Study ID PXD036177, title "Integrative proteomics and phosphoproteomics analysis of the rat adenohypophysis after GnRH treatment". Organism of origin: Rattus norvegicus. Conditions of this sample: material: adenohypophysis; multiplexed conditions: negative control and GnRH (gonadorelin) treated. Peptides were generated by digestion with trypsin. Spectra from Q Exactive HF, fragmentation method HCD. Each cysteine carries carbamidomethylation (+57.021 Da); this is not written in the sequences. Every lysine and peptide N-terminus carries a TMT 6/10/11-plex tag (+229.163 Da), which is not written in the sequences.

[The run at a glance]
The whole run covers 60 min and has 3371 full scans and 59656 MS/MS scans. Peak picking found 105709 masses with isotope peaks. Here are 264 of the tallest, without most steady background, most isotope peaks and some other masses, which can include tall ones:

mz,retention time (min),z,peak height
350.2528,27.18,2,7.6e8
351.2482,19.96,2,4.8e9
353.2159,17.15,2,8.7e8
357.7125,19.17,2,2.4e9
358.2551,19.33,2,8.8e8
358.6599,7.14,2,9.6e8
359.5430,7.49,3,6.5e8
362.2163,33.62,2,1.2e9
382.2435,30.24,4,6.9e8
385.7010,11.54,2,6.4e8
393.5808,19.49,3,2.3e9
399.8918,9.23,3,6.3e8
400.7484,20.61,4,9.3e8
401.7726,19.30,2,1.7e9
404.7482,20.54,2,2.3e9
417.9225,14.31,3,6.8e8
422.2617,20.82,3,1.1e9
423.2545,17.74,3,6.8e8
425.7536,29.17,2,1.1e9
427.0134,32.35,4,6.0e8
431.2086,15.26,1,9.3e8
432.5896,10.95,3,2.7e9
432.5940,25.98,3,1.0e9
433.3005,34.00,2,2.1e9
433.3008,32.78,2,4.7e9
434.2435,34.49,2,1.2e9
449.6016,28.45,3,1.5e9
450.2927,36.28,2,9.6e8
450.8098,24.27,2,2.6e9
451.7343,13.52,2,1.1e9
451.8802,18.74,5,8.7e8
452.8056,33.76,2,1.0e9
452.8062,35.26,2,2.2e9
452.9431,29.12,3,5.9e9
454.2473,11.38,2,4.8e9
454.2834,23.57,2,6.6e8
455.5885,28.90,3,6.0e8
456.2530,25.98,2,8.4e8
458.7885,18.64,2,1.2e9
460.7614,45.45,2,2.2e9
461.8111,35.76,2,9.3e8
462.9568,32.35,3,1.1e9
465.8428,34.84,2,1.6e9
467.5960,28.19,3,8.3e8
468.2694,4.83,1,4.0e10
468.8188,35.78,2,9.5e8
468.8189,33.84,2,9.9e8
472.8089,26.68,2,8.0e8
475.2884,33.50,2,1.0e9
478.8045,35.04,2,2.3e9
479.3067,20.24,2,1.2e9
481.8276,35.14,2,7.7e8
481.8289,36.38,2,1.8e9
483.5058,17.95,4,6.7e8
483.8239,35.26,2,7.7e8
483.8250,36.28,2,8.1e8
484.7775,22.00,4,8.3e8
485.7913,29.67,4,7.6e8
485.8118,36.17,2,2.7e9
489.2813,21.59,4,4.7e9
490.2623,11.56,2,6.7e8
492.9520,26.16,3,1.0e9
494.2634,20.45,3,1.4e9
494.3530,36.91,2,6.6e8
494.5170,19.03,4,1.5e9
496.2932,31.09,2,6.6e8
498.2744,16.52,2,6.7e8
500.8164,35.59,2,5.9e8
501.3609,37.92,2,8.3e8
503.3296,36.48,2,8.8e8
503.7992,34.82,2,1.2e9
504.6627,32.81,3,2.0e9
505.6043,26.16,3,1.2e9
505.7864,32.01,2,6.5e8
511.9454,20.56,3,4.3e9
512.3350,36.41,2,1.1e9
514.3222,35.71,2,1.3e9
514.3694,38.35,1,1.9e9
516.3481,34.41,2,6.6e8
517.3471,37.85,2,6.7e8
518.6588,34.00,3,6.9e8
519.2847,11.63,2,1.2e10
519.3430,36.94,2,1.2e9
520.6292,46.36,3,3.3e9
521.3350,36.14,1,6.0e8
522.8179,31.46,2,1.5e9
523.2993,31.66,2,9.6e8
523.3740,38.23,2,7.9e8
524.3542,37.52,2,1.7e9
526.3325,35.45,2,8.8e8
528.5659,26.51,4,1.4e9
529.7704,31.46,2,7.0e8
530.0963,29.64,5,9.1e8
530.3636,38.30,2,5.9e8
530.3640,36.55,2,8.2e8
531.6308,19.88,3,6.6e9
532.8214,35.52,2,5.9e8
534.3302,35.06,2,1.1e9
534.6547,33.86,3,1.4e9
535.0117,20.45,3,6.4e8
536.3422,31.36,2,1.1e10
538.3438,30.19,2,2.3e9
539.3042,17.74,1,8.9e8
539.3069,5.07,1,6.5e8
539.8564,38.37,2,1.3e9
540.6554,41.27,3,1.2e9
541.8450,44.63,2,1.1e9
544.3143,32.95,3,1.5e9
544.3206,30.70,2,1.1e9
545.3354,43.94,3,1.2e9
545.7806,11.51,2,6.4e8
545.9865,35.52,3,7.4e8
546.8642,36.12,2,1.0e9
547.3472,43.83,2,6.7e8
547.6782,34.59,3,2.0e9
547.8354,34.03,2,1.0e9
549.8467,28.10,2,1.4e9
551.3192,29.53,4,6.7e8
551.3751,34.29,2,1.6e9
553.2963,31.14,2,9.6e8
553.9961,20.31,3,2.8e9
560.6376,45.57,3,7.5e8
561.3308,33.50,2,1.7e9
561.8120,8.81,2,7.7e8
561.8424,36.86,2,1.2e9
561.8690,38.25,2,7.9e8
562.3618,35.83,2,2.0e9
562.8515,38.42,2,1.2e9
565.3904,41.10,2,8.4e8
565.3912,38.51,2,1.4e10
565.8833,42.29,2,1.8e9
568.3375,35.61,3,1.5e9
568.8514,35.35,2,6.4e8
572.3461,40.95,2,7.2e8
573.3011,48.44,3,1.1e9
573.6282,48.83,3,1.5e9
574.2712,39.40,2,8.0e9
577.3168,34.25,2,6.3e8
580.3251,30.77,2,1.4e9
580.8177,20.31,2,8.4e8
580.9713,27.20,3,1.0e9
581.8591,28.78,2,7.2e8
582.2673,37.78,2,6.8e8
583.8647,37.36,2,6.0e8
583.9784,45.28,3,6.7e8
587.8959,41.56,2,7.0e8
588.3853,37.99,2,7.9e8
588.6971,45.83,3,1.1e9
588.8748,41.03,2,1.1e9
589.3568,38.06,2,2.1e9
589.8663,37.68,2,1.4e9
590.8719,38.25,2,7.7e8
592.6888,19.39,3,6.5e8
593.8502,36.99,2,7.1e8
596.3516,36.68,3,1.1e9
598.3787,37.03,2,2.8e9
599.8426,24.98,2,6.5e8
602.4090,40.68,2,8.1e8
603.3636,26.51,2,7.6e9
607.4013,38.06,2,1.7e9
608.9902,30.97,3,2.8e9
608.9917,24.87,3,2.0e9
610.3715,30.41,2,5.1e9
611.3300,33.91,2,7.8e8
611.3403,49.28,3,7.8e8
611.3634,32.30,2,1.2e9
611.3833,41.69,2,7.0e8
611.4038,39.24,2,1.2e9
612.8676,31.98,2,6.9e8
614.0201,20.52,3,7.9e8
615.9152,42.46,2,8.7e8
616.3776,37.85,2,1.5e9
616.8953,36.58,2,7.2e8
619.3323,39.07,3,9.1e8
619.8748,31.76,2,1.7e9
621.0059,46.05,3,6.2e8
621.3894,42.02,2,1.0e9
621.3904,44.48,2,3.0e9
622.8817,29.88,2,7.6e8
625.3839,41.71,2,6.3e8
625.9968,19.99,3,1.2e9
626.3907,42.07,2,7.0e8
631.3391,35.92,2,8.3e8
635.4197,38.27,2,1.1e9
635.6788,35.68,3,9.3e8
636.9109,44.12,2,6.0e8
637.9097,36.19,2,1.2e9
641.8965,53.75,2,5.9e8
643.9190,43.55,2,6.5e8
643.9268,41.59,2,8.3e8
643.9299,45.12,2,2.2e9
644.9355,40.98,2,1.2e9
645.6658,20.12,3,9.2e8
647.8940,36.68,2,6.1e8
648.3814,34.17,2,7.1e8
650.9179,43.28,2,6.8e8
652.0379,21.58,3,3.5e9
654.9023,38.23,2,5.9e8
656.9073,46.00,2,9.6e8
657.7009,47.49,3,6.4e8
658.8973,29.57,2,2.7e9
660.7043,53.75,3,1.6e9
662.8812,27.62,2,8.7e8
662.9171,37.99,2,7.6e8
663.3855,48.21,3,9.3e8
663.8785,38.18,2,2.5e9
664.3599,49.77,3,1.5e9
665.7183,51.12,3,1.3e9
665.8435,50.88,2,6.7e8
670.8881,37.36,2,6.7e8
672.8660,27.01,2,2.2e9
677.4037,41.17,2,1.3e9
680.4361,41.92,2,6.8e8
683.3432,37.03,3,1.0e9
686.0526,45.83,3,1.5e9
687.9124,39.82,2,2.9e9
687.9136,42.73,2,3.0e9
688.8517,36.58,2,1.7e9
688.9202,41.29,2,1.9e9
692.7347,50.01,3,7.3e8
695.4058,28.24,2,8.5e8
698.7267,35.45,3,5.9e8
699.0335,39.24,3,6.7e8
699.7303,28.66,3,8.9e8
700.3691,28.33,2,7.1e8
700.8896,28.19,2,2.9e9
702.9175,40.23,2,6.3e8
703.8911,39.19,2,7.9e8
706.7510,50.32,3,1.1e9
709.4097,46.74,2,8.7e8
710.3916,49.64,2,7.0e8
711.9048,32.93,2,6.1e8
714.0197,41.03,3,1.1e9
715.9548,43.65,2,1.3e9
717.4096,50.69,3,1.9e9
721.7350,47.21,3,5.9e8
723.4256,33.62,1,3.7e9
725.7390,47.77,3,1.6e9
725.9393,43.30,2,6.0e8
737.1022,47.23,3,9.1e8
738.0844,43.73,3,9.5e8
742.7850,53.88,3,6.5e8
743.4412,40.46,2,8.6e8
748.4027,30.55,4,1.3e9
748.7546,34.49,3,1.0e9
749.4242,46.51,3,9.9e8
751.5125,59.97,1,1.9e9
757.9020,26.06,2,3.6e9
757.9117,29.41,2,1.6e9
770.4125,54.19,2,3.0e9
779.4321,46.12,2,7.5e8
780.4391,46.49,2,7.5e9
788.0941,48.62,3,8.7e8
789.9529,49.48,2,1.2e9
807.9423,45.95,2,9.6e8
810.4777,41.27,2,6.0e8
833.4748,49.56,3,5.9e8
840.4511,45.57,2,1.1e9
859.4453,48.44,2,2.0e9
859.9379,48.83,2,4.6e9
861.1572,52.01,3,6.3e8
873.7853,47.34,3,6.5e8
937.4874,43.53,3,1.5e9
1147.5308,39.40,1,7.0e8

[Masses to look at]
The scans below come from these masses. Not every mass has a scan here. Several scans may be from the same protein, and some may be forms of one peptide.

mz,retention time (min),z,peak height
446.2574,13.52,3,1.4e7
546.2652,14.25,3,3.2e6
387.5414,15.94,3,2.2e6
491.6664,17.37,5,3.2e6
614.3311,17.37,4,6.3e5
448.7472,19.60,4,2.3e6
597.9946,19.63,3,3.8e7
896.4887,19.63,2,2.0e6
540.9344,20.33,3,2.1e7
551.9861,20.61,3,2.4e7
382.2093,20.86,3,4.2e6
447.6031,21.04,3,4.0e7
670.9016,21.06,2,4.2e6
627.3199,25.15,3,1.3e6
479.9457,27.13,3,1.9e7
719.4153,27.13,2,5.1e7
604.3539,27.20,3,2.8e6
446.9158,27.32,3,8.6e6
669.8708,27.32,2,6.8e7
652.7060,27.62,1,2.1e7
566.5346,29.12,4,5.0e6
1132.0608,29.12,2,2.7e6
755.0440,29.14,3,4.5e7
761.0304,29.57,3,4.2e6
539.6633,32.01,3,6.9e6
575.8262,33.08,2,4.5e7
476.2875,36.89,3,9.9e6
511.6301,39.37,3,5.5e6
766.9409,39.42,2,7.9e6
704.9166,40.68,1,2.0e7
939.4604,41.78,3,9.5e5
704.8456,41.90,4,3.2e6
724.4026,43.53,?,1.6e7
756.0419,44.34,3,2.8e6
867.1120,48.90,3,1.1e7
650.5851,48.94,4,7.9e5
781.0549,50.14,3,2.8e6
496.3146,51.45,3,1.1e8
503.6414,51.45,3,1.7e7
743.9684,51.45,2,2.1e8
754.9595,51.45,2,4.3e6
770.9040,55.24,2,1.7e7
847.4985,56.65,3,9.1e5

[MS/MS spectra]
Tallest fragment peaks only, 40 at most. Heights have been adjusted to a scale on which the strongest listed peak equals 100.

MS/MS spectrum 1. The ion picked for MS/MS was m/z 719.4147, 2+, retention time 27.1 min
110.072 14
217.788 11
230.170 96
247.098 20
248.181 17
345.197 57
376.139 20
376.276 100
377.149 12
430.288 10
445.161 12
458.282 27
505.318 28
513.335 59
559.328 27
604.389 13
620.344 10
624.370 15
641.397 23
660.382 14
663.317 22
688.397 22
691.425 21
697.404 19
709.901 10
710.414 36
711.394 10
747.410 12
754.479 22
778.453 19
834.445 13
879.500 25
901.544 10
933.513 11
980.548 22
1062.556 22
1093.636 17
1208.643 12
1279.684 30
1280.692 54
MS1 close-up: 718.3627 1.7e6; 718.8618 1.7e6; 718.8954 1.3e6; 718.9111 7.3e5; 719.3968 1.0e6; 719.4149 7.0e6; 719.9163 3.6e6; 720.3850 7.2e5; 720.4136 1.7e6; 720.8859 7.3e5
Peptide matches:
- DLTTSSVEK (99%)
From: Microtubule-associated protein 1B (Map1b, P15205)
Matched peaks:
mz,ion
376.276,y1
230.170,intact tag
345.197,b1
710.414,parent-H2O^2
505.318,y2
458.282,b2
559.328,b3
879.500,y6
980.548,y7
1062.556,b8
691.425,y4
778.453,y5
1093.636,y8
660.382,b4
834.445,b6
604.389,y3
747.410,b5
933.513,b7
430.288,a2

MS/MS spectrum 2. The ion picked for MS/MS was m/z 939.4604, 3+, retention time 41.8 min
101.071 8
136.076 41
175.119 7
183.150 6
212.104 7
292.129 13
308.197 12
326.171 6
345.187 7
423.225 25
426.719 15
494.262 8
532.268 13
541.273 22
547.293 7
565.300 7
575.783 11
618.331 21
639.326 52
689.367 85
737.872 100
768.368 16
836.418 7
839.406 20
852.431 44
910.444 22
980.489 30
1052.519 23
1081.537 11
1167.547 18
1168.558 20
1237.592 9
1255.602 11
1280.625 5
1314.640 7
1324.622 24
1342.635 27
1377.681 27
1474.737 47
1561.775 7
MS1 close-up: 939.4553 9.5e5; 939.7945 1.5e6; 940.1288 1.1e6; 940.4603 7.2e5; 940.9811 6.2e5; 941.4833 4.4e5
Peptide matches:
- ESTAAYQTSSSPPIDAAAAEPYGFR (99%)
From: Microtubule-associated protein 1B (Map1b, P15205)
Matched peaks:
mz,ion
737.872,y14^2
689.367,b5
639.326,y5
1474.737,y14
852.431,b6
136.076,imm. Y
980.489,b7
1342.635,b11
1377.681,y13
423.225,internal PPID
1324.622,b11-H2O
1052.519,y10
910.444,y8
618.331,b4
1168.558,y11 M+1
839.406,y7
1167.547,y11
768.368,y6
292.129,internal YQ
308.197,internal PPI
1081.537,b8
1255.602,b10
1237.592,b10-H2O
494.262,internal PPIDA
101.071,imm. Q
1314.640,a11
565.300,internal PPIDAA
175.119,y1
547.293,b3
1561.775,y15
326.171,internal PID
1280.625,y12

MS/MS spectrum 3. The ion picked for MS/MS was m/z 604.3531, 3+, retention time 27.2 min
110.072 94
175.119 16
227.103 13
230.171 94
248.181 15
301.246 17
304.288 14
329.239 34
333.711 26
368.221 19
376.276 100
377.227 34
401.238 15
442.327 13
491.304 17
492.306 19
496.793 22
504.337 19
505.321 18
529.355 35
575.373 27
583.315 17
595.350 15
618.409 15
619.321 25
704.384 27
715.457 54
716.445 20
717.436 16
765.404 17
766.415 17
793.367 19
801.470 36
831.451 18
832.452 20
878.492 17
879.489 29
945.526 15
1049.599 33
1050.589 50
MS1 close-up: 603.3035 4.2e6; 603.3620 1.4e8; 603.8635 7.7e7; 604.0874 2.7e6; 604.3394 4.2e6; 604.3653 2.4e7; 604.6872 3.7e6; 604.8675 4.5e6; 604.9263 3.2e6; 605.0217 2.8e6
Peptide matches:
- SVIHSLGSPEAQK (98%)
From: Paternally-expressed gene 3 protein (Peg3, A0A8I5Y6D0)
Matched peaks:
mz,ion
376.276,y1
230.171,intact tag
110.072,imm. H
801.470,y5
529.355,b3
377.227,b5^2
575.373,y3
333.711,b4^2
496.793,b8-H2O^2
368.221,b5-H2O^2
504.337,y2
945.526,y7
401.238,y5^2

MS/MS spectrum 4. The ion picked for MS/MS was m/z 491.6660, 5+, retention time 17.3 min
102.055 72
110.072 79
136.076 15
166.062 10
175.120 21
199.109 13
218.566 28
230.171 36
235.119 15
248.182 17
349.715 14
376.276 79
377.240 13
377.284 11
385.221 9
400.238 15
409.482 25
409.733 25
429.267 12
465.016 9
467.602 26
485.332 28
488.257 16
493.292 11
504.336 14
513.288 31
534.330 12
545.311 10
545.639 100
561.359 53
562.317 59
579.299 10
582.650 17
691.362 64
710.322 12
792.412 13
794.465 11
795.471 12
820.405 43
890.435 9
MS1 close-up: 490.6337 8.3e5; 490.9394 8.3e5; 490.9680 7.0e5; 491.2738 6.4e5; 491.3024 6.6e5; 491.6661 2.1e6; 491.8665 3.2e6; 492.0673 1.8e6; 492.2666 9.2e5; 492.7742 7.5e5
Peptide matches:
- FNAEEPHDKETHGQK (99%)
From: Paternally-expressed gene 3 protein (Peg3, A0A8I5Y6D0)
Matched peaks:
mz,ion
545.639,y10^3
376.276,y1
110.072,imm. H
102.055,imm. E
691.362,b4
562.317,b3
561.359,y3
820.405,b5
230.171,intact tag
513.288,y9^3
467.602,y8^3
488.257,parent-NH3^5
400.238,y5^2
235.119,internal PH
504.336,y2
349.715,y4^2
377.240,b1
792.412,a5
534.330,a3

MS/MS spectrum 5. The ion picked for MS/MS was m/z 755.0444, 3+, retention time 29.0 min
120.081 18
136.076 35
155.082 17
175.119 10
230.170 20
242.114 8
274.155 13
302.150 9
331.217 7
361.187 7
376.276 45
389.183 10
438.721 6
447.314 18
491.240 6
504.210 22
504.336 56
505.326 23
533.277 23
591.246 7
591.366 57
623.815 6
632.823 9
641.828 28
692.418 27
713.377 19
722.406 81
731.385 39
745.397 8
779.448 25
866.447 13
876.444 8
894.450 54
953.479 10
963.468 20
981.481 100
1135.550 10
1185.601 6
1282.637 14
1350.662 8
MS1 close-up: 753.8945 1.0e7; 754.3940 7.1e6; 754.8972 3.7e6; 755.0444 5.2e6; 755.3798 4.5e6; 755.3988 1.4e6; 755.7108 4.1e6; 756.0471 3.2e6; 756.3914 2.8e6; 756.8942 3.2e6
Peptide matches:
- ESSPTYSPGFSDSTSGAK (99%)
From: Microtubule-associated protein 1B (Map1b, P15205)
Matched peaks:
mz,ion
981.481,b7
591.366,y4
504.336,y3
894.450,b6
376.276,y1
731.385,b5
136.076,imm. Y
641.828,y11^2
692.418,y5
779.448,y6
533.277,b3
504.210,internal PGFSD
963.468,b7-H2O
230.170,intact tag
713.377,b5-H2O
447.314,y2
120.081,imm. F
155.082,internal PG
1282.637,b10
866.447,a6
953.479,a7
1135.550,b9
389.183,internal SPGF
632.823,y11-H2O^2
302.150,internal PGF
876.444,b6-H2O
242.114,internal SPG
331.217,a1
591.246,internal PGFSDS
1185.601,y10

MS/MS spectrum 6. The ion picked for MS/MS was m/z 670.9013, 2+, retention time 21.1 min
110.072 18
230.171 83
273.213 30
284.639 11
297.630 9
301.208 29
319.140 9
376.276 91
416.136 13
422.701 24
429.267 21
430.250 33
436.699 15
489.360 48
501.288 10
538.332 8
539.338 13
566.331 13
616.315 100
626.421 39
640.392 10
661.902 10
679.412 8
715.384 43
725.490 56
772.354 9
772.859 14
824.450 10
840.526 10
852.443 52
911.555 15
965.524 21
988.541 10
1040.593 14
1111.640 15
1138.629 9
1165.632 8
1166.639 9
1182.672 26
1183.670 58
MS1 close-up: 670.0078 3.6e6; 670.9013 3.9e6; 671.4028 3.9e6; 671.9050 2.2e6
Peptide matches:
- AEADVHIK (99%)
From: Microtubule-associated protein 1B (Map1b, P15205)
Matched peaks:
mz,ion
616.315,b4
376.276,y1
230.171,intact tag
725.490,y4
852.443,b6
489.360,y2
715.384,b5
626.421,y3
430.250,b2
273.213,a1
301.208,b1
965.524,b7
110.072,imm. H
911.555,y6
1040.593,y7
501.288,b3
661.902,parent-H2O^2
824.450,a6

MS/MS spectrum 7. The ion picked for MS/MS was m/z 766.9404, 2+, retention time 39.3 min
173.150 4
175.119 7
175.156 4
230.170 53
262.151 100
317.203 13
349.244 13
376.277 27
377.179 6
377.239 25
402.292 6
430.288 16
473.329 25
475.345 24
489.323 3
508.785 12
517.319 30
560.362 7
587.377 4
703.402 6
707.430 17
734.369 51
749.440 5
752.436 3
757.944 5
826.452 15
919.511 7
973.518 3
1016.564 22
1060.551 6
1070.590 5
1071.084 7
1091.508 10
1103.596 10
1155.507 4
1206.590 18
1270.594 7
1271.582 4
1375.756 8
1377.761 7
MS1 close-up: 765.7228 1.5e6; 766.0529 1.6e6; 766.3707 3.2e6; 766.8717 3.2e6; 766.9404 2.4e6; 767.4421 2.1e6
Peptide matches:
- SISPPDFSPK (99%)
From: Microtubule-associated protein 1B (Map1b, P15205)
Matched peaks:
mz,ion
230.170,intact tag
517.319,b3
376.277,y1
473.329,y2
1016.564,y7
707.430,y4
430.288,b2
826.452,b6
317.203,b1
508.785,y7^2
1103.596,y8
919.511,y6
560.362,y3
1060.551,b8
402.292,a2
973.518,b7
489.323,a3

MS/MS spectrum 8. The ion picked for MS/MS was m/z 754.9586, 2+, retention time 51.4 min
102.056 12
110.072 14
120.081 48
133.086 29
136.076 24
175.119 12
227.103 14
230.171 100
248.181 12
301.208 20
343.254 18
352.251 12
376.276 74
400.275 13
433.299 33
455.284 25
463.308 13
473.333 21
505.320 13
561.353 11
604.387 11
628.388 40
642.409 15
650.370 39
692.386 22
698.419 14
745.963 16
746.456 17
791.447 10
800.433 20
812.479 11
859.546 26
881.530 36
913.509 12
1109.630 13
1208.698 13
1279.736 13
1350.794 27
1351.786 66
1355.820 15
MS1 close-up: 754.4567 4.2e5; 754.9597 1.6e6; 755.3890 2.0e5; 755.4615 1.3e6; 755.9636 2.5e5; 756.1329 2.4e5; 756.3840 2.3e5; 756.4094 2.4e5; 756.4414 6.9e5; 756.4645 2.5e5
Peptide matches:
- AVLDALLEGK and a sodium ion in place of a proton (+21.982 Da), position not fixed by the fragments (90%)
From: Microtubule-associated protein 1B (Map1b, P15205) (or a close relative)
Matched peaks:
mz,ion
230.171,intact tag
376.276,y1
650.370,b4
433.299,y2
859.546,y6
301.208,b1
1109.630,y8
1208.698,y9
400.275,b2
102.056,imm. E

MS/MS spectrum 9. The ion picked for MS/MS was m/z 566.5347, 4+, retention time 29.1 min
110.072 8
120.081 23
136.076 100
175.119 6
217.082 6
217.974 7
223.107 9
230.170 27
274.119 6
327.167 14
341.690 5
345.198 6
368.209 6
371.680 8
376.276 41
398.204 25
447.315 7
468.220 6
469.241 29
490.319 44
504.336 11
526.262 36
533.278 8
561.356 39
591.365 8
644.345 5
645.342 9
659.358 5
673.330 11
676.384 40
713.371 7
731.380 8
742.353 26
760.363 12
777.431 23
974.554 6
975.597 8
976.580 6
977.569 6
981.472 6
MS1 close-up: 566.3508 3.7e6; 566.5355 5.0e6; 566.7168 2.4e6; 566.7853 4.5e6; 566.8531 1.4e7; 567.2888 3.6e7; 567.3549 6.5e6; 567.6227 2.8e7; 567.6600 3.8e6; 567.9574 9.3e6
The same neutral mass as scan 5, at another charge and at about the same time. The peaks in common include that scan's b3, b5, b7, y1, y2, y3 and y4.
Peptide matches:
- ESSPTYSPGFSDSTSGAK (90%)
From: Microtubule-associated protein 1B (Map1b, P15205)
Matched peaks:
mz,ion
136.076,imm. Y
376.276,y1
230.170,intact tag
120.081,imm. F
504.336,y3
591.365,y4
533.278,b3
731.380,b5
447.315,y2
713.371,b5-H2O
981.472,b7

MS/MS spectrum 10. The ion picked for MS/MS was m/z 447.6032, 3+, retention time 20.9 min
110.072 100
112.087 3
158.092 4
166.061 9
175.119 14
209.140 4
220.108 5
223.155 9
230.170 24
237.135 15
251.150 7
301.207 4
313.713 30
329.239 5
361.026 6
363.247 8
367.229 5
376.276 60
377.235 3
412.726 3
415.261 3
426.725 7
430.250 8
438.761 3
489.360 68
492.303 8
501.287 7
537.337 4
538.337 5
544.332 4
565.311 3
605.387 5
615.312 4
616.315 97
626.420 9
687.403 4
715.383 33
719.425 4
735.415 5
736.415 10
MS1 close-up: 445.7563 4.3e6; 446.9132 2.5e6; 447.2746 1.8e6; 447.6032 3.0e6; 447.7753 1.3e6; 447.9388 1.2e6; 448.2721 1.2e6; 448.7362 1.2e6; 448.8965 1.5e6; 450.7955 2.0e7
The same neutral mass as scan 6, in a different charge state and at about the same time. The peaks in common include that scan's b1, b2, b3, b4, b5, y1, y2 and y3.
Peptide matches:
- AEADVHIK (99%)
From: Microtubule-associated protein 1B (Map1b, P15205)
Matched peaks:
mz,ion
110.072,imm. H
616.315,b4
489.360,y2
376.276,y1
715.383,b5
313.713,y3^2
230.170,intact tag
237.135,internal VH
223.155,internal HI-CO
626.420,y3
430.250,b2
363.247,y4^2
251.150,internal HI
426.725,b6^2
501.287,b3
301.207,b1
209.140,internal VH-CO

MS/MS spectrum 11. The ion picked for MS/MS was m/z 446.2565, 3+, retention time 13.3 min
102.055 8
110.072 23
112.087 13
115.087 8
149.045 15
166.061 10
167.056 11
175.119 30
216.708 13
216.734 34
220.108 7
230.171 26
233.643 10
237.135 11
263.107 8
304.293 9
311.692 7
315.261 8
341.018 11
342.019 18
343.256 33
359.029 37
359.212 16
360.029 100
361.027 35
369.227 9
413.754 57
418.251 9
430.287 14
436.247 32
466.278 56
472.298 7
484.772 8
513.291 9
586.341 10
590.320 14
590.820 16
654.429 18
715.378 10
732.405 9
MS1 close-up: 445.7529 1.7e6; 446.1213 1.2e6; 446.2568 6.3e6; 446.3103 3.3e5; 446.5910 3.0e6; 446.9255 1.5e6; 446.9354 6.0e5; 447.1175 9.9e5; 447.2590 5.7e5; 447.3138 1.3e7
Peptide matches:
- ELNERPPPR (99%)
From: Paternally-expressed gene 3 protein (Peg3, A0A8I5Y6D0)
Matched peaks:
mz,ion
466.278,y4
436.247,b5^2
175.119,y1
230.171,intact tag
359.212,b1
112.087,imm. R-NH3
715.378,b4
586.341,b3
233.643,y4^2
369.227,y3
102.055,imm. E
484.772,b6^2
472.298,b2
311.692,y5^2

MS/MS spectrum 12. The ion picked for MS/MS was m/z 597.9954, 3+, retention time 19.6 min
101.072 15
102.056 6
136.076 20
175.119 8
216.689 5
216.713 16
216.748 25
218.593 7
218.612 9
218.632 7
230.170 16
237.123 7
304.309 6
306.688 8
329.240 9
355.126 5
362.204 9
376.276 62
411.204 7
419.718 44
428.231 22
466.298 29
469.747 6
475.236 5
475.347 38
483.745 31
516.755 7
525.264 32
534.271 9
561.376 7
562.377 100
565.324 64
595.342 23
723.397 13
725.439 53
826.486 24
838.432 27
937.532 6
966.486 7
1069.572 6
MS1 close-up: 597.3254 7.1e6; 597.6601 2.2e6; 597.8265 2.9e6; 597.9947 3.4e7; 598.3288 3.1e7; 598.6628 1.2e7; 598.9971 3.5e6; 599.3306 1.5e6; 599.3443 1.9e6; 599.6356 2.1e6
Peptide matches:
- VHEQDQTYSVK (99%)
From: Paternally-expressed gene 3 protein (Peg3, A0A8I5Y6D0)
Matched peaks:
mz,ion
562.377,y3
376.276,y1
725.439,y4
419.718,b5^2
475.347,y2
525.264,b7-H2O^2
483.745,b6^2
466.298,b2
838.432,b5
826.486,y5
595.342,b3
136.076,imm. Y
230.170,intact tag
101.072,imm. Q
723.397,b4
329.240,b1
362.204,b4^2
534.271,b7^2
411.204,b5-NH3^2
966.486,b6
1069.572,y7
102.056,imm. E
937.532,y6-NH3
475.236,b6-NH3^2

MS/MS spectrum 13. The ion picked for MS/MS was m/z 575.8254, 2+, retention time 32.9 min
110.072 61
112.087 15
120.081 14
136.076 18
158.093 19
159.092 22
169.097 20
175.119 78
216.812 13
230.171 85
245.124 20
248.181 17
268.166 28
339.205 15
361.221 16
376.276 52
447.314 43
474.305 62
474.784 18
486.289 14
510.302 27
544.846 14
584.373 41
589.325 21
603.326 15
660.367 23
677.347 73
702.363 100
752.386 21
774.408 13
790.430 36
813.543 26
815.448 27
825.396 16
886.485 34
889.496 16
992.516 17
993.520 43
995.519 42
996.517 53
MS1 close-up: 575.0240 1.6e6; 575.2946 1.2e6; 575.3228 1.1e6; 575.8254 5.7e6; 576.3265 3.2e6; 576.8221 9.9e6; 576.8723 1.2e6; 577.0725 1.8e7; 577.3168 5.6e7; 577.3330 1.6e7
Peptide matches:
- FNADLVSR (99%)
From: Paternally-expressed gene 3 protein (Peg3, A0A8I5Y6D0)
Matched peaks:
mz,ion
230.171,intact tag
175.119,y1
677.347,b4
474.305,y4
790.430,b5
660.367,y6
589.325,y5
245.124,y2-NH3
158.093,y1-NH3
889.496,b6
361.221,y3
112.087,imm. R-NH3
120.081,imm. F
774.408,y7

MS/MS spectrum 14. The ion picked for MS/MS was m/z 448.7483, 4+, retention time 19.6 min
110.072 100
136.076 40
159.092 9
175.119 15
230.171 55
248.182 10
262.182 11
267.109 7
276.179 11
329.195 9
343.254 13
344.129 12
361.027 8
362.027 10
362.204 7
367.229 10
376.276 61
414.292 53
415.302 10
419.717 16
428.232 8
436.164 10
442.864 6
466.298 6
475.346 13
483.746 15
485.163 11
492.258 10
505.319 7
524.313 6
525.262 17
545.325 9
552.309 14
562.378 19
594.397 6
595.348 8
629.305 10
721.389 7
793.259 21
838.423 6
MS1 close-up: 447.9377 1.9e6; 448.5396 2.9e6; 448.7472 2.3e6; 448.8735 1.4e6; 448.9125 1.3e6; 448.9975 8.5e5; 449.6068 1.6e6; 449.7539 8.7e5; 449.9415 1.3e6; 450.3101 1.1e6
Same neutral mass as scan 12, in a different charge state and at about the same time. Recurring here: scan 12's b2, b4^2, b5, b5^2, b6^2, y1, y2 and y3.
Peptide matches:
- VHEQDQTYSVK (98%)
From: Paternally-expressed gene 3 protein (Peg3, A0A8I5Y6D0)
Matched peaks:
mz,ion
110.072,imm. H
376.276,y1
230.171,intact tag
136.076,imm. Y
562.378,y3
525.262,b7-H2O^2
419.717,b5^2
483.746,b6^2
475.346,y2
362.204,b4^2
267.109,internal HE
838.423,b5
466.298,b2

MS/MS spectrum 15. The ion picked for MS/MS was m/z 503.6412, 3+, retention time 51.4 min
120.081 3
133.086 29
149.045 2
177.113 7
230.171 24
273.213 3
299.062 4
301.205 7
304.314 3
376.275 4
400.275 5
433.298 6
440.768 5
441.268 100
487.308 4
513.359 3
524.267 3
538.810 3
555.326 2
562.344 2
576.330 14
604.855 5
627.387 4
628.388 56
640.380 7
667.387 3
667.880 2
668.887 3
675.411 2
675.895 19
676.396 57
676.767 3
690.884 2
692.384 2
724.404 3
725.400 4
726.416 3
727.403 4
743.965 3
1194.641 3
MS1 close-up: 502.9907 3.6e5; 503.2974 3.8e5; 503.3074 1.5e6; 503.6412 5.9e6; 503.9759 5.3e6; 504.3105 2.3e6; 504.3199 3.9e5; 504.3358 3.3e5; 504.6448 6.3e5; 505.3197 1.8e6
Peptide matches: no peptide assigned

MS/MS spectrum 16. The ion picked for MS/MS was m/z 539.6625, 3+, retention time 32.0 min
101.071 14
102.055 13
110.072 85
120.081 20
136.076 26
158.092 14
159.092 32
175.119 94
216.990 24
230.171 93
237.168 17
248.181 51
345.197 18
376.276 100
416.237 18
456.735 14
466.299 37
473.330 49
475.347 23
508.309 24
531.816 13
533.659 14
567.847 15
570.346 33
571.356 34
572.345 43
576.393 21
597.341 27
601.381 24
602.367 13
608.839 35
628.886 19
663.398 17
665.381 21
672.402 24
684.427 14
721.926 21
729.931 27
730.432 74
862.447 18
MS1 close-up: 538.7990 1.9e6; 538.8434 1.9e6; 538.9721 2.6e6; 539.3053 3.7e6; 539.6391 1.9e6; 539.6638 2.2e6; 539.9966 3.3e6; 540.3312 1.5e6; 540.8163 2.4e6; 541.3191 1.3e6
Peptide matches:
- ADKLEQISVR (99%)
From: Extracellular matrix organizing protein FRAS1 (Fras1, A0A8I6AIZ0)
Matched peaks:
mz,ion
175.119,y1
230.171,intact tag
572.345,b6^2
508.309,b5^2
601.381,y8^2
672.402,b8^2
721.926,b9^2
628.886,b7^2
416.237,b2
663.398,b8-H2O^2
158.092,y1-NH3
101.071,imm. Q
533.659,parent-H2O^3
602.367,y5
102.055,imm. E

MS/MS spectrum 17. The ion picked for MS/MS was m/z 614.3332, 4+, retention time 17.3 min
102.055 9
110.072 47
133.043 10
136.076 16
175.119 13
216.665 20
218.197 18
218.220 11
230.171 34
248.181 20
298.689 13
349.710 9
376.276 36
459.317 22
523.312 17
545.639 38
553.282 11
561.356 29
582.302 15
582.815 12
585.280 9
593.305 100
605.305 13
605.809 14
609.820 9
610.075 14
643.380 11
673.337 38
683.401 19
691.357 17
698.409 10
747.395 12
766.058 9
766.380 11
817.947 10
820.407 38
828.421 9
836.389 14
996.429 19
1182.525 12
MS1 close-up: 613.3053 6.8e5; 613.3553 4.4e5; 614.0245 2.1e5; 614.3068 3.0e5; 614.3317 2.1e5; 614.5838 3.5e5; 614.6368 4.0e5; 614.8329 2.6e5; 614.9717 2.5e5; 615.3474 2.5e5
The same neutral mass as scan 4, at another charge and at about the same time. Recurring here: scan 4's b4, b5, y1, y3, y4^2 and y10^3.
Peptide matches:
- FNAEEPHDKETHGQK (99%)
From: Paternally-expressed gene 3 protein (Peg3, A0A8I5Y6D0)
Matched peaks:
mz,ion
110.072,imm. H
545.639,y10^3
820.407,b5
376.276,y1
230.171,intact tag
561.356,y3
691.357,b4
610.075,parent-NH3^4
643.380,y7^2
817.947,y10^2
698.409,y4
828.421,b10^2
349.710,y4^2
102.055,imm. E
585.280,b8^2
609.820,parent-H2O^4

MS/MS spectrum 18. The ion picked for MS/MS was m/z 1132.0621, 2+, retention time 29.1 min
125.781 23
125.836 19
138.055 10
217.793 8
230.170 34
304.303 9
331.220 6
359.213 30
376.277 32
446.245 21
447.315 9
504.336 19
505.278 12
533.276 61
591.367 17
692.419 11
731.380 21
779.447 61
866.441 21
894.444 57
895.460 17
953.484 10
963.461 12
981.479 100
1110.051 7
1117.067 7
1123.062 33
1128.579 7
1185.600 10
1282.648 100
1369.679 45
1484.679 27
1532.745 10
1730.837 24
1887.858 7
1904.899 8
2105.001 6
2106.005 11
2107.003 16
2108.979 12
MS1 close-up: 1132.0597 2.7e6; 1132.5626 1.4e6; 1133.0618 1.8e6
Same neutral mass as scan 9, in a different charge state and at about the same time. Recurring here: that scan's b3, b5, b7, y1, y2, y3 and y4.
Peptide matches:
- ESSPTYSPGFSDSTSGAK (99%)
From: Microtubule-associated protein 1B (Map1b, P15205)
Matched peaks:
mz,ion
981.479,b7
1282.648,y11
779.447,y6
533.276,b3
894.444,b6
1369.679,y12
230.170,intact tag
1123.062,parent-H2O^2
376.277,y1
359.213,b1
1484.679,b12
1730.837,y15
731.380,b5
446.245,b2
504.336,y3
591.367,y4
505.278,a3
963.461,b7-H2O
692.419,y5
953.484,a7
1532.745,y13
1185.600,y10
447.315,y2
1904.899,y17
1887.858,b17
1128.579,y9
331.220,a1

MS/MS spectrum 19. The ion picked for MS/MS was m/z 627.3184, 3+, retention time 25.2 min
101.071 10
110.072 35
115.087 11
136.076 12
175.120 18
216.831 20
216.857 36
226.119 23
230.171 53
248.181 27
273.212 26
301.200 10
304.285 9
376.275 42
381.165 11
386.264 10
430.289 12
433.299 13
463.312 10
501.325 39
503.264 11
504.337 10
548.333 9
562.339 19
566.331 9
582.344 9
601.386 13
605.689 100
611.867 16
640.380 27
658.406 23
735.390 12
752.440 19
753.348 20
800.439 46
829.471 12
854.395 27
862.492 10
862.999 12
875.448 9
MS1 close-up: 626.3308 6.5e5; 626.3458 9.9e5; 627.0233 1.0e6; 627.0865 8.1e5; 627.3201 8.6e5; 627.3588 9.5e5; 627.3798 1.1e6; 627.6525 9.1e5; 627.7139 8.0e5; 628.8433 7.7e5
Peptide matches:
- SLAPSDPQTSYAQER with an M+1 precursor (98%)
From: Paternally-expressed gene 3 protein (Peg3, A0A8I5Y6D0)
Matched peaks:
mz,ion
230.171,intact tag
800.439,b6
501.325,b3
854.395,y7
753.348,y6
175.120,y1
430.289,b2
136.076,imm. Y
503.264,y4
101.071,imm. Q

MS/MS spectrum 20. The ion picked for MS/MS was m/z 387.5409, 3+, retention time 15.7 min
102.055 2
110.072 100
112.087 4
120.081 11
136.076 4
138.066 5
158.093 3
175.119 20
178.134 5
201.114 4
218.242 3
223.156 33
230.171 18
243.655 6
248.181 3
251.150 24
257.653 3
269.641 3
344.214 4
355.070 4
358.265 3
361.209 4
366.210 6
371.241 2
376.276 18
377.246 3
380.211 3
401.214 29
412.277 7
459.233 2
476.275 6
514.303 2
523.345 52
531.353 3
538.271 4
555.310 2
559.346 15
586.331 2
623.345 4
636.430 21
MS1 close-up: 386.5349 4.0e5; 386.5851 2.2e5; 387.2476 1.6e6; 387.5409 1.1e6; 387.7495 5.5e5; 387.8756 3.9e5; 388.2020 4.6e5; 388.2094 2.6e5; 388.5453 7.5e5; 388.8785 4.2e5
Peptide matches:
- M[+15.9949]VFHPER (95%)
From: Paternally-expressed gene 3 protein (Peg3, A0A8I5Y6D0)
Matched peaks:
mz,ion
110.072,imm. H
401.214,y3
175.119,y1
230.171,intact tag
559.346,b3-CH4SO
120.081,imm. F
412.277,b2-CH4SO
366.210,parent-CH4SO^3
476.275,b2
623.345,b3
538.271,y4
112.087,imm. R-NH3
201.114,y3^2
158.093,y1-NH3
269.641,y4^2
102.055,imm. E

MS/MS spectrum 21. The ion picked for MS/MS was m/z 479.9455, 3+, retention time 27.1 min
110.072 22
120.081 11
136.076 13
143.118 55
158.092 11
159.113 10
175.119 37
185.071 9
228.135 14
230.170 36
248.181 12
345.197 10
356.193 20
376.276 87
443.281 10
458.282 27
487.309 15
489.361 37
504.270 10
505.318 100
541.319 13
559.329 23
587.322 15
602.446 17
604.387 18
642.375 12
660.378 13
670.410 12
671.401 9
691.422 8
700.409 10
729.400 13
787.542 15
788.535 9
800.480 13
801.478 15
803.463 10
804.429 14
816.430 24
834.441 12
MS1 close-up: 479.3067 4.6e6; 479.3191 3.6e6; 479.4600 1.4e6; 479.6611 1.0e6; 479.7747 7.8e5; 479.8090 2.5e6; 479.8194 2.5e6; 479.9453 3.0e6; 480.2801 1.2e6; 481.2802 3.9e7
Same neutral mass as scan 1, in a different charge state and at about the same time. Shared peaks include scan 1's b2, b3, b4, b6, y1, y2, y3 and y4.
Peptide matches:
- DLTTSSVEK (99%)
From: Microtubule-associated protein 1B (Map1b, P15205)
Matched peaks:
mz,ion
505.318,y2
376.276,y1
230.170,intact tag
458.282,b2
816.430,b6-H2O
559.329,b3
604.387,y3
487.309,y2-H2O
729.400,b5-H2O
660.378,b4
541.319,b3-H2O
834.441,b6
345.197,b1
691.422,y4

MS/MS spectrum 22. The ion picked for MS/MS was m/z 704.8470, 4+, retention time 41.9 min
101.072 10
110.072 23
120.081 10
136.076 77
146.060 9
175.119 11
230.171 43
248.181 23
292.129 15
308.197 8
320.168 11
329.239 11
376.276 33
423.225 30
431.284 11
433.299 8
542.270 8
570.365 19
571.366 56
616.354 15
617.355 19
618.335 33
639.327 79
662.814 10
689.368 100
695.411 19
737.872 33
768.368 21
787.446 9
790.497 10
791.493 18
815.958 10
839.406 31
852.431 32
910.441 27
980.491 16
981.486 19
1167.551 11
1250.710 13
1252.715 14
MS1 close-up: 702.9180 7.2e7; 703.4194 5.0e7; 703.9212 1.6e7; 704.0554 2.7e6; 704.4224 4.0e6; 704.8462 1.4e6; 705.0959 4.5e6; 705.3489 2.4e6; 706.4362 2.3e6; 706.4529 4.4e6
Same neutral mass as scan 2, at another charge and at about the same time. Recurring here: scan 2's b7, y1, y5, y6, y7, y8, y11 and y14^2.
Peptide matches:
- ESTAAYQTSSSPPIDAAAAEPYGFR (99%)
From: Microtubule-associated protein 1B (Map1b, P15205)
Matched peaks:
mz,ion
689.368,b5
639.327,y5
136.076,imm. Y
230.171,intact tag
737.872,y14^2
618.335,b4
852.431,b6
839.406,y7
423.225,internal PPID
910.441,y8
768.368,y6
981.486,y9
980.491,b7
292.129,internal YQ
1167.551,y11
175.119,y1
320.168,y5^2
101.072,imm. Q
120.081,imm. F
542.270,y4
308.197,internal PPI

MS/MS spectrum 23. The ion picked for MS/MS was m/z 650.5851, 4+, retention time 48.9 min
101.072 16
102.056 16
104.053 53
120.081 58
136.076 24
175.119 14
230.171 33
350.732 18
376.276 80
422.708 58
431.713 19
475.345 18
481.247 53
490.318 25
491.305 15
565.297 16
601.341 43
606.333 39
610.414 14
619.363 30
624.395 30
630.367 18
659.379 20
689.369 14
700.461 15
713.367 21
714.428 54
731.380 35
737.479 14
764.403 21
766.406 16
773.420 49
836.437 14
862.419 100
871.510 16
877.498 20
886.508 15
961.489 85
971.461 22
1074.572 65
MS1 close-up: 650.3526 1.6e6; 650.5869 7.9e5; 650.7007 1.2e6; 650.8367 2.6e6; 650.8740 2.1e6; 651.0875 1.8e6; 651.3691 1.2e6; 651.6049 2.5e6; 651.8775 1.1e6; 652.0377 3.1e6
Peptide matches:
- SPPLIGSESAYEDFLSADDK (90%)
From: Microtubule-associated protein 1B (Map1b, P15205)
Matched peaks:
mz,ion
376.276,y1
120.081,imm. F
606.333,y3
230.171,intact tag
624.395,b4
136.076,imm. Y
764.403,y5
102.056,imm. E
491.305,y2
737.479,b5

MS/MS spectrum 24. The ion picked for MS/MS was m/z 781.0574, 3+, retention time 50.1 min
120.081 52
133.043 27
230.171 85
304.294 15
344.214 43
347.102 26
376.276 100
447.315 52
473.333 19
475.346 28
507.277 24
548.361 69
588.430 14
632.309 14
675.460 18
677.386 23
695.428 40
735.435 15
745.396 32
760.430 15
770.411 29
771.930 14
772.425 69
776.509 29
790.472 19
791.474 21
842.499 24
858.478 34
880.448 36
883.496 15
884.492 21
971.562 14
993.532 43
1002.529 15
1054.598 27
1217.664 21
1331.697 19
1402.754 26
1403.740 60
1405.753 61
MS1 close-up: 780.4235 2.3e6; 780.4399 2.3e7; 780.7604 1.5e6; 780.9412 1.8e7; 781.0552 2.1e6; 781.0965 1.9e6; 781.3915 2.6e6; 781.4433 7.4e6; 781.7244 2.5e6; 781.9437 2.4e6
Peptide matches:
- LFECTICGECFFTAK (99%)
From: Paternally-expressed gene 3 protein (Peg3, A0A8I5Y6D0)
Matched peaks:
mz,ion
376.276,y1
230.171,intact tag
548.361,y3
447.315,y2
120.081,imm. F
993.532,b6
695.428,y4
880.448,b5
133.043,imm. C(cam)
347.102,internal CGE
842.499,y5
1002.529,y6
Probably co-isolated: NYGLLSCFK, charge 2, m/z 780.44; its peaks: b2 507.277, b4 677.386, y4 770.411, b5 790.472, y5 883.496

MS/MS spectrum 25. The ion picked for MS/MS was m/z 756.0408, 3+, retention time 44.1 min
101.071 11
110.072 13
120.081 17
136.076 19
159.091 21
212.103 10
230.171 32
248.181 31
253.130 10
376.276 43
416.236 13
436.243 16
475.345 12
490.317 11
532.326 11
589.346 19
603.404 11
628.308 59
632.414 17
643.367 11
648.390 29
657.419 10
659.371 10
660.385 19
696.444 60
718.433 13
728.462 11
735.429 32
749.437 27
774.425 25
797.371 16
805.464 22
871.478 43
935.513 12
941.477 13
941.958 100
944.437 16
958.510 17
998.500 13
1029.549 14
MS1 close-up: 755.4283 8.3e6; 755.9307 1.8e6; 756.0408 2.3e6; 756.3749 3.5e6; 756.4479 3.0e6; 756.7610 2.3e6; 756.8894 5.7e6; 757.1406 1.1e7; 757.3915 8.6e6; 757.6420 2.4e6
Peptide matches:
- EM[+15.9949]QYFMQQWTGTNK (99%)
From: Microtubule-associated protein 1B (Map1b, P15205)
Matched peaks:
mz,ion
376.276,y1
230.171,intact tag
648.390,y4
749.437,y5
159.091,imm. W
136.076,imm. Y
120.081,imm. F
944.437,b5
797.371,b4
935.513,y6
490.317,y2
101.071,imm. Q

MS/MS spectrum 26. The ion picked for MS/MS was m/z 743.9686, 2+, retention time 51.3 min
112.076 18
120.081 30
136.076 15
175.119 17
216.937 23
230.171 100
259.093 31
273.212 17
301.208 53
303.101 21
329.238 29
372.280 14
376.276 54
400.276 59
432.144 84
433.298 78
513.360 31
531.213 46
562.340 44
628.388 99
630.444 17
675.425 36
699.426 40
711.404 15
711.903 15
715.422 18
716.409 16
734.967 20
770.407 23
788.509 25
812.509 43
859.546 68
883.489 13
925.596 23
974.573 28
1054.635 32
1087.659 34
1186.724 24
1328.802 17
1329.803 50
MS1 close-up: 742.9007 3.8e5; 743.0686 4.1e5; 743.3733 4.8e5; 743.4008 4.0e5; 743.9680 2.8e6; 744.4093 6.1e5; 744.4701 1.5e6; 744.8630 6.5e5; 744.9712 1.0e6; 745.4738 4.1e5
Against scan 8, the neutral mass is about 21.98 Da lighter. The peaks in common include scan 8's b1, b2, y1, y2 and y6. Moved by the same mass: that scan's b4 to 628.388, y8 to 1087.659, y9 to 1186.724.
Peptide matches:
- AVLDALLEGK (99%)
From: Microtubule-associated protein 1B (Map1b, P15205) (or a close relative)
Matched peaks:
mz,ion
230.171,intact tag
628.388,b4
433.298,y2
859.546,y6
400.276,b2
376.276,y1
301.208,b1
562.340,y3
812.509,b6
699.426,b5
675.425,y4
1087.659,y8
1054.635,b8
513.360,b3
974.573,y7
788.509,y5
1186.724,y9
925.596,b7
734.967,parent-H2O^2
273.212,a1
372.280,a2

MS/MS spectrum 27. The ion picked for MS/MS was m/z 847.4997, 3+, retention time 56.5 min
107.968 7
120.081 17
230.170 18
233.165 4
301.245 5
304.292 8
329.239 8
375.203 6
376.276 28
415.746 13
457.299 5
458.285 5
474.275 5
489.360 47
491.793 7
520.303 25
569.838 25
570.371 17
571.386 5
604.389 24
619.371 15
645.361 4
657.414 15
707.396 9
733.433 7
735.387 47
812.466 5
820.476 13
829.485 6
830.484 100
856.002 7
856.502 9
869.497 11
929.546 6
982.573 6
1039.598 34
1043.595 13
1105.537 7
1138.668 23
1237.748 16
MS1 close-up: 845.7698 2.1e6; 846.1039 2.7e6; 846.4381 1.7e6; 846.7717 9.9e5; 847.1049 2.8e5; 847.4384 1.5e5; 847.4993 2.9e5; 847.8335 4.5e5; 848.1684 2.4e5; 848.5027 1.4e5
Peptide matches:
- NLISPDLGVVFLNVPEN[+0.9840]LK (99%)
From: Microtubule-associated protein 1B (Map1b, P15205)
Matched peaks:
mz,ion
830.484,y5
489.360,y2
1039.598,b8
376.276,y1
569.838,y8-H2O^2
604.389,y3
1138.668,b9
230.170,intact tag
120.081,imm. F
1237.748,b10
657.414,b4
1043.595,y7
415.746,y5^2
869.497,b6
733.433,y4
982.573,b7
375.203,internal FLN
929.546,y6
474.275,internal VFLN
457.299,b2
812.466,y5-H2O

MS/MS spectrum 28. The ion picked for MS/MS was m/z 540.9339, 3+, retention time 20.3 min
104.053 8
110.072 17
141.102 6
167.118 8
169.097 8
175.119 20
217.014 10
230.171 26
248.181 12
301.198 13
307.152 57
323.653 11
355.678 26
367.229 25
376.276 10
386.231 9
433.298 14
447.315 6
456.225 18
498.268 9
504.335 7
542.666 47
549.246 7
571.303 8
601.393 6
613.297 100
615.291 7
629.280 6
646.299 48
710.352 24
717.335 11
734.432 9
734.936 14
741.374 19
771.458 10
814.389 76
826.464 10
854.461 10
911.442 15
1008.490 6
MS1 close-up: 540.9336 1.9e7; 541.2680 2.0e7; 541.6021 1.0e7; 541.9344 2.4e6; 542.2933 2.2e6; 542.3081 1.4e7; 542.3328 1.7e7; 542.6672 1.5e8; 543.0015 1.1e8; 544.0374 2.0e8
Peptide matches:
- HMDPPPAPMQDR (99%)
From: Microtubule-associated protein 1B (Map1b, P15205)
Matched peaks:
mz,ion
613.297,b3
814.389,y7
307.152,b3^2
646.299,y5
230.171,intact tag
355.678,b4^2
367.229,b1
710.352,b4
175.119,y1
456.225,y8^2
110.072,imm. H
911.442,y8
717.335,y6
323.653,y5^2
498.268,b2
169.097,internal PA
104.053,imm. M
549.246,y4
141.102,internal PA-CO
1008.490,y9

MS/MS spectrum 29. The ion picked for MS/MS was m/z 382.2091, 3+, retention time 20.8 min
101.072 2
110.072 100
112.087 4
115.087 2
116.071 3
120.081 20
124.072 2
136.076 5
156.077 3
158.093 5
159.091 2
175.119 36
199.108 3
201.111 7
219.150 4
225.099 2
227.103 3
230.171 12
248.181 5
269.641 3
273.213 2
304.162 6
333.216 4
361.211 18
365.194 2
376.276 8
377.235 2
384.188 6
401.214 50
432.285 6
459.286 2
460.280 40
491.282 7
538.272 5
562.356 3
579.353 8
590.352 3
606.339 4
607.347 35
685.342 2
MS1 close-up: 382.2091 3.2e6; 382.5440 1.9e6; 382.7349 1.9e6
Against scan 20, this peptide measures about 16.00 Da lighter. The peaks in common include that scan's y1, y3, y3^2, y4 and y4^2. Moved by the same mass: scan 20's b2 to 460.280, b3 to 607.347.
Peptide matches:
- MVFHPER (99%)
From: Paternally-expressed gene 3 protein (Peg3, A0A8I5Y6D0)
Matched peaks:
mz,ion
110.072,imm. H
401.214,y3
460.280,b2
175.119,y1
607.347,b3
120.081,imm. F
361.211,b1
230.171,intact tag
579.353,a3
201.111,y3^2
432.285,a2
384.188,y3-NH3
304.162,y2
538.272,y4
158.093,y1-NH3
112.087,imm. R-NH3
333.216,a1
227.103,internal PE
269.641,y4^2
199.108,internal PE-CO
685.342,y5

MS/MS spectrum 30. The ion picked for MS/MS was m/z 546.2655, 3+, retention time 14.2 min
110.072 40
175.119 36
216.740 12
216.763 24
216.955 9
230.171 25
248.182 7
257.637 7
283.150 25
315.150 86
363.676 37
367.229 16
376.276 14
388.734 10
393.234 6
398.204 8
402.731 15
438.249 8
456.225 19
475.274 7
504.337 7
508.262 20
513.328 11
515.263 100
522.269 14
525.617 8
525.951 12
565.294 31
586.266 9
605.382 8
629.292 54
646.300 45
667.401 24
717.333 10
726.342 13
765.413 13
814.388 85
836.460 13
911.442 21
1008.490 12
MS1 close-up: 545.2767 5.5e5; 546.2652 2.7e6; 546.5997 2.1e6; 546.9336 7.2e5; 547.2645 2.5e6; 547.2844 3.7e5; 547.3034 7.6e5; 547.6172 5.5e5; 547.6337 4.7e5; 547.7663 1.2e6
Against scan 28, this peptide measures about 15.99 Da heavier. Recurring here: that scan's b1, y1, y5, y6, y7, y8, y8^2 and y9. Shifted by that mass, divided by the ion's charge: that scan's b3 to 629.292, b3^2 to 315.150, b4 to 726.342, b4^2 to 363.676.
Peptide matches:
- HM[+15.9949]DPPPAPMQDR (99%)
From: Microtubule-associated protein 1B (Map1b, P15205)
Matched peaks:
mz,ion
315.150,b3^2
814.388,y7
629.292,b3
646.300,y5
110.072,imm. H
363.676,b4^2
175.119,y1
565.294,b3-CH4SO
230.171,intact tag
911.442,y8
456.225,y8^2
367.229,b1
726.342,b4
1008.490,y9
717.333,y6
257.637,b2^2

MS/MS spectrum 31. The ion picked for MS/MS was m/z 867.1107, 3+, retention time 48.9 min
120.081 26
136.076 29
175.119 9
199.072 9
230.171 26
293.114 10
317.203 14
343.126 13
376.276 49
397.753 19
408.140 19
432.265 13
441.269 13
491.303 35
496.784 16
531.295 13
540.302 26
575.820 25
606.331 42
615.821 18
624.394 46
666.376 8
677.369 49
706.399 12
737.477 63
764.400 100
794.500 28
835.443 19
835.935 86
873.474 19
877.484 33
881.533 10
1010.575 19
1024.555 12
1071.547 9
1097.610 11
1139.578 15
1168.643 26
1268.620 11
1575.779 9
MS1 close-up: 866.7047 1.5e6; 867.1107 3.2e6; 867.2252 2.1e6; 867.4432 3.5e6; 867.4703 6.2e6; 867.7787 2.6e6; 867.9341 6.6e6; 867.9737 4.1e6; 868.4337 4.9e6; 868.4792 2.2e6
The same neutral mass as scan 23, in a different charge state and at about the same time. Recurring here: that scan's b4, b5, y1, y2, y3 and y5.
Peptide matches:
- SPPLIGSESAYEDFLSADDK (99%)
From: Microtubule-associated protein 1B (Map1b, P15205)
Matched peaks:
mz,ion
764.400,y5
737.477,b5
376.276,y1
677.369,y4
624.394,b4
606.331,y3
491.303,y2
877.484,y6
136.076,imm. Y
794.500,b6
120.081,imm. F
1168.643,b10
230.171,intact tag
408.140,internal YED
1010.575,b8
1139.578,y8
317.203,b1
1024.555,y7
1097.610,b9
1268.620,y9
881.533,b7
293.114,internal YE
1575.779,b13

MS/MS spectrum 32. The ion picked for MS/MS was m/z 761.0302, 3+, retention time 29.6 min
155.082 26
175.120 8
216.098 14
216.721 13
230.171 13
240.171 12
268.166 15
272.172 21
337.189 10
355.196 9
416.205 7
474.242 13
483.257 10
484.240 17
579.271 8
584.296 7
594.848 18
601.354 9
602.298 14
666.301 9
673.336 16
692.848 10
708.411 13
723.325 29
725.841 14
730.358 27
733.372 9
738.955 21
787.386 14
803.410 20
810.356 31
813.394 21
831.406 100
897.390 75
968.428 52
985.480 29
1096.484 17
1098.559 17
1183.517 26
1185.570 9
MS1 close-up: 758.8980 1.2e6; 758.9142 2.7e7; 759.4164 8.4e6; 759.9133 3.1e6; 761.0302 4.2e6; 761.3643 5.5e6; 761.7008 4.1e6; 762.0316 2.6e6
Peptide matches:
- EDQAGTPGLSQASSGSCFPR (99%)
From: Splicing factor, arginine/serine-rich 14 (Predicted) (Sugp2, A6KA71)
Matched peaks:
mz,ion
831.406,b6
897.390,y8
968.428,y9
810.356,y7
985.480,b8
723.325,y6
730.358,b5
1183.517,y11
155.082,internal PG
813.394,b6-H2O
272.172,y2
803.410,a6
1096.484,y10
1098.559,b9
673.336,b4
268.166,internal PGL
725.841,y14^2
216.098,internal SQ
602.298,b3
230.171,intact tag
474.242,b2
483.257,internal PGLSQ
355.196,internal PGLS
666.301,y5
175.120,y1
579.271,y4

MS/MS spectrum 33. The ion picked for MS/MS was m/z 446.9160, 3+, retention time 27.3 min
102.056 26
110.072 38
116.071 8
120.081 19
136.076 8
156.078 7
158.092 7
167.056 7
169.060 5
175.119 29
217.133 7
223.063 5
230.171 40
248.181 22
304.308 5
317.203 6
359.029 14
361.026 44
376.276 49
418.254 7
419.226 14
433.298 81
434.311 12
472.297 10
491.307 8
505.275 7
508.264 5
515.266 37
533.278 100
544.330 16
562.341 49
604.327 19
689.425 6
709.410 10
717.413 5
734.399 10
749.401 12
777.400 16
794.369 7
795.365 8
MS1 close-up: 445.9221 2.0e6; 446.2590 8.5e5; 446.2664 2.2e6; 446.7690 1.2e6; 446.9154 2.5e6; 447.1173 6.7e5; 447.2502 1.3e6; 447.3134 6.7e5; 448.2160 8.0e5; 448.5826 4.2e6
Peptide matches:
- SESPFEGK (99%)
From: Microtubule-associated protein 1B (Map1b, P15205)
Matched peaks:
mz,ion
533.278,b3
433.298,y2
376.276,y1
562.341,y3
230.171,intact tag
515.266,b3-H2O
102.056,imm. E
120.081,imm. F
777.400,b5
544.330,y3-H2O
749.401,a5
709.410,y4
418.254,a2
317.203,b1

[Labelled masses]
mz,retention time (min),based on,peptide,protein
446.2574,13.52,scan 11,ELNERPPPR,Peg3
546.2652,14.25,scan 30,HM[+15.9949]DPPPAPMQDR,Map1b
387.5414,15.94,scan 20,M[+15.9949]VFHPER,Peg3
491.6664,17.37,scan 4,FNAEEPHDKETHGQK,Peg3
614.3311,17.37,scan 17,FNAEEPHDKETHGQK,Peg3
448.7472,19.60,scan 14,VHEQDQTYSVK,Peg3
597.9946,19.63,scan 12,VHEQDQTYSVK,Peg3
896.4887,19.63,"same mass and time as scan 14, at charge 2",VHEQDQTYSVK,Peg3
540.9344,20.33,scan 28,HMDPPPAPMQDR,Map1b
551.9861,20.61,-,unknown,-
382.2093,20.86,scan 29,MVFHPER,Peg3
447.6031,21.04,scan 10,AEADVHIK,Map1b
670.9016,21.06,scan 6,AEADVHIK,Map1b
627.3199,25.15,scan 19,SLAPSDPQTSYAQER with an M+1 precursor,Peg3
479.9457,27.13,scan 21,DLTTSSVEK,Map1b
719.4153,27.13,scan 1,DLTTSSVEK,Map1b
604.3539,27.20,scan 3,SVIHSLGSPEAQK,Peg3
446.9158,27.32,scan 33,SESPFEGK,Map1b
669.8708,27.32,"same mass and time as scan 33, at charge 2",SESPFEGK,Map1b
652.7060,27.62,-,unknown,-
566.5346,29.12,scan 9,ESSPTYSPGFSDSTSGAK,Map1b
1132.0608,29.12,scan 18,ESSPTYSPGFSDSTSGAK,Map1b
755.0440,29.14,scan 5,ESSPTYSPGFSDSTSGAK,Map1b
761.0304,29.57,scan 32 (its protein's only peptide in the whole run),EDQAGTPGLSQASSGSCFPR,Sugp2 (rests on one peptide)
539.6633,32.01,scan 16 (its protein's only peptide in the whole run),ADKLEQISVR,Fras1 (rests on one peptide)
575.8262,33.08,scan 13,FNADLVSR,Peg3
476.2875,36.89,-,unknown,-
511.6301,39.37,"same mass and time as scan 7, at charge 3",SISPPDFSPK,Map1b
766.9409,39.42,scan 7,SISPPDFSPK,Map1b
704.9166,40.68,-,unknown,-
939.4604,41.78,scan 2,ESTAAYQTSSSPPIDAAAAEPYGFR,Map1b
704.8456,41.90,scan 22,ESTAAYQTSSSPPIDAAAAEPYGFR,Map1b
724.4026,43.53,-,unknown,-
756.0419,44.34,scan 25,EM[+15.9949]QYFMQQWTGTNK,Map1b
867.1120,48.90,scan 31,SPPLIGSESAYEDFLSADDK,Map1b
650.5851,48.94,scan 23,SPPLIGSESAYEDFLSADDK,Map1b
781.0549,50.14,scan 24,LFECTICGECFFTAK,Peg3
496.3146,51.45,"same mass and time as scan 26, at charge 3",AVLDALLEGK,Map1b (or a close relative)
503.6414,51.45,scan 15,unknown,-
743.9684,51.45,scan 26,AVLDALLEGK,Map1b (or a close relative)
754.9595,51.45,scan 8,"AVLDALLEGK and a sodium ion in place of a proton (+21.982 Da), position not fixed by the fragments",Map1b (or a close relative)
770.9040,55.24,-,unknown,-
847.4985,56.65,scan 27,NLISPDLGVVFLNVPEN[+0.9840]LK,Map1b

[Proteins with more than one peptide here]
- Scans 1, 2, 5, 6, 7, 8, 9, 10, 18, 21, 22, 23, 25, 26, 27, 28, 30, 31 and 33: 11 peptides of Microtubule-associated protein 1B (Map1b, P15205). These scans cover residues 348-366, 433-446, 973-980, 1393-1412, 1418-1425, 1611-1620, 1784-1826, 1843-1851, 2190-2201 and 2393-2402 of its 2461 residues. 1 of the peptides could also come from a close relative.
- Scans 3, 4, 11, 12, 13, 14, 17, 19, 20, 24 and 29: 8 peptides of Paternally-expressed gene 3 protein (Peg3, A0A8I5Y6D0). These scans cover residues 290-298, 334-341, 748-760, 974-988, 1021-1035, 1257-1267, 1354-1368 and 1425-1431 of its 1660 residues.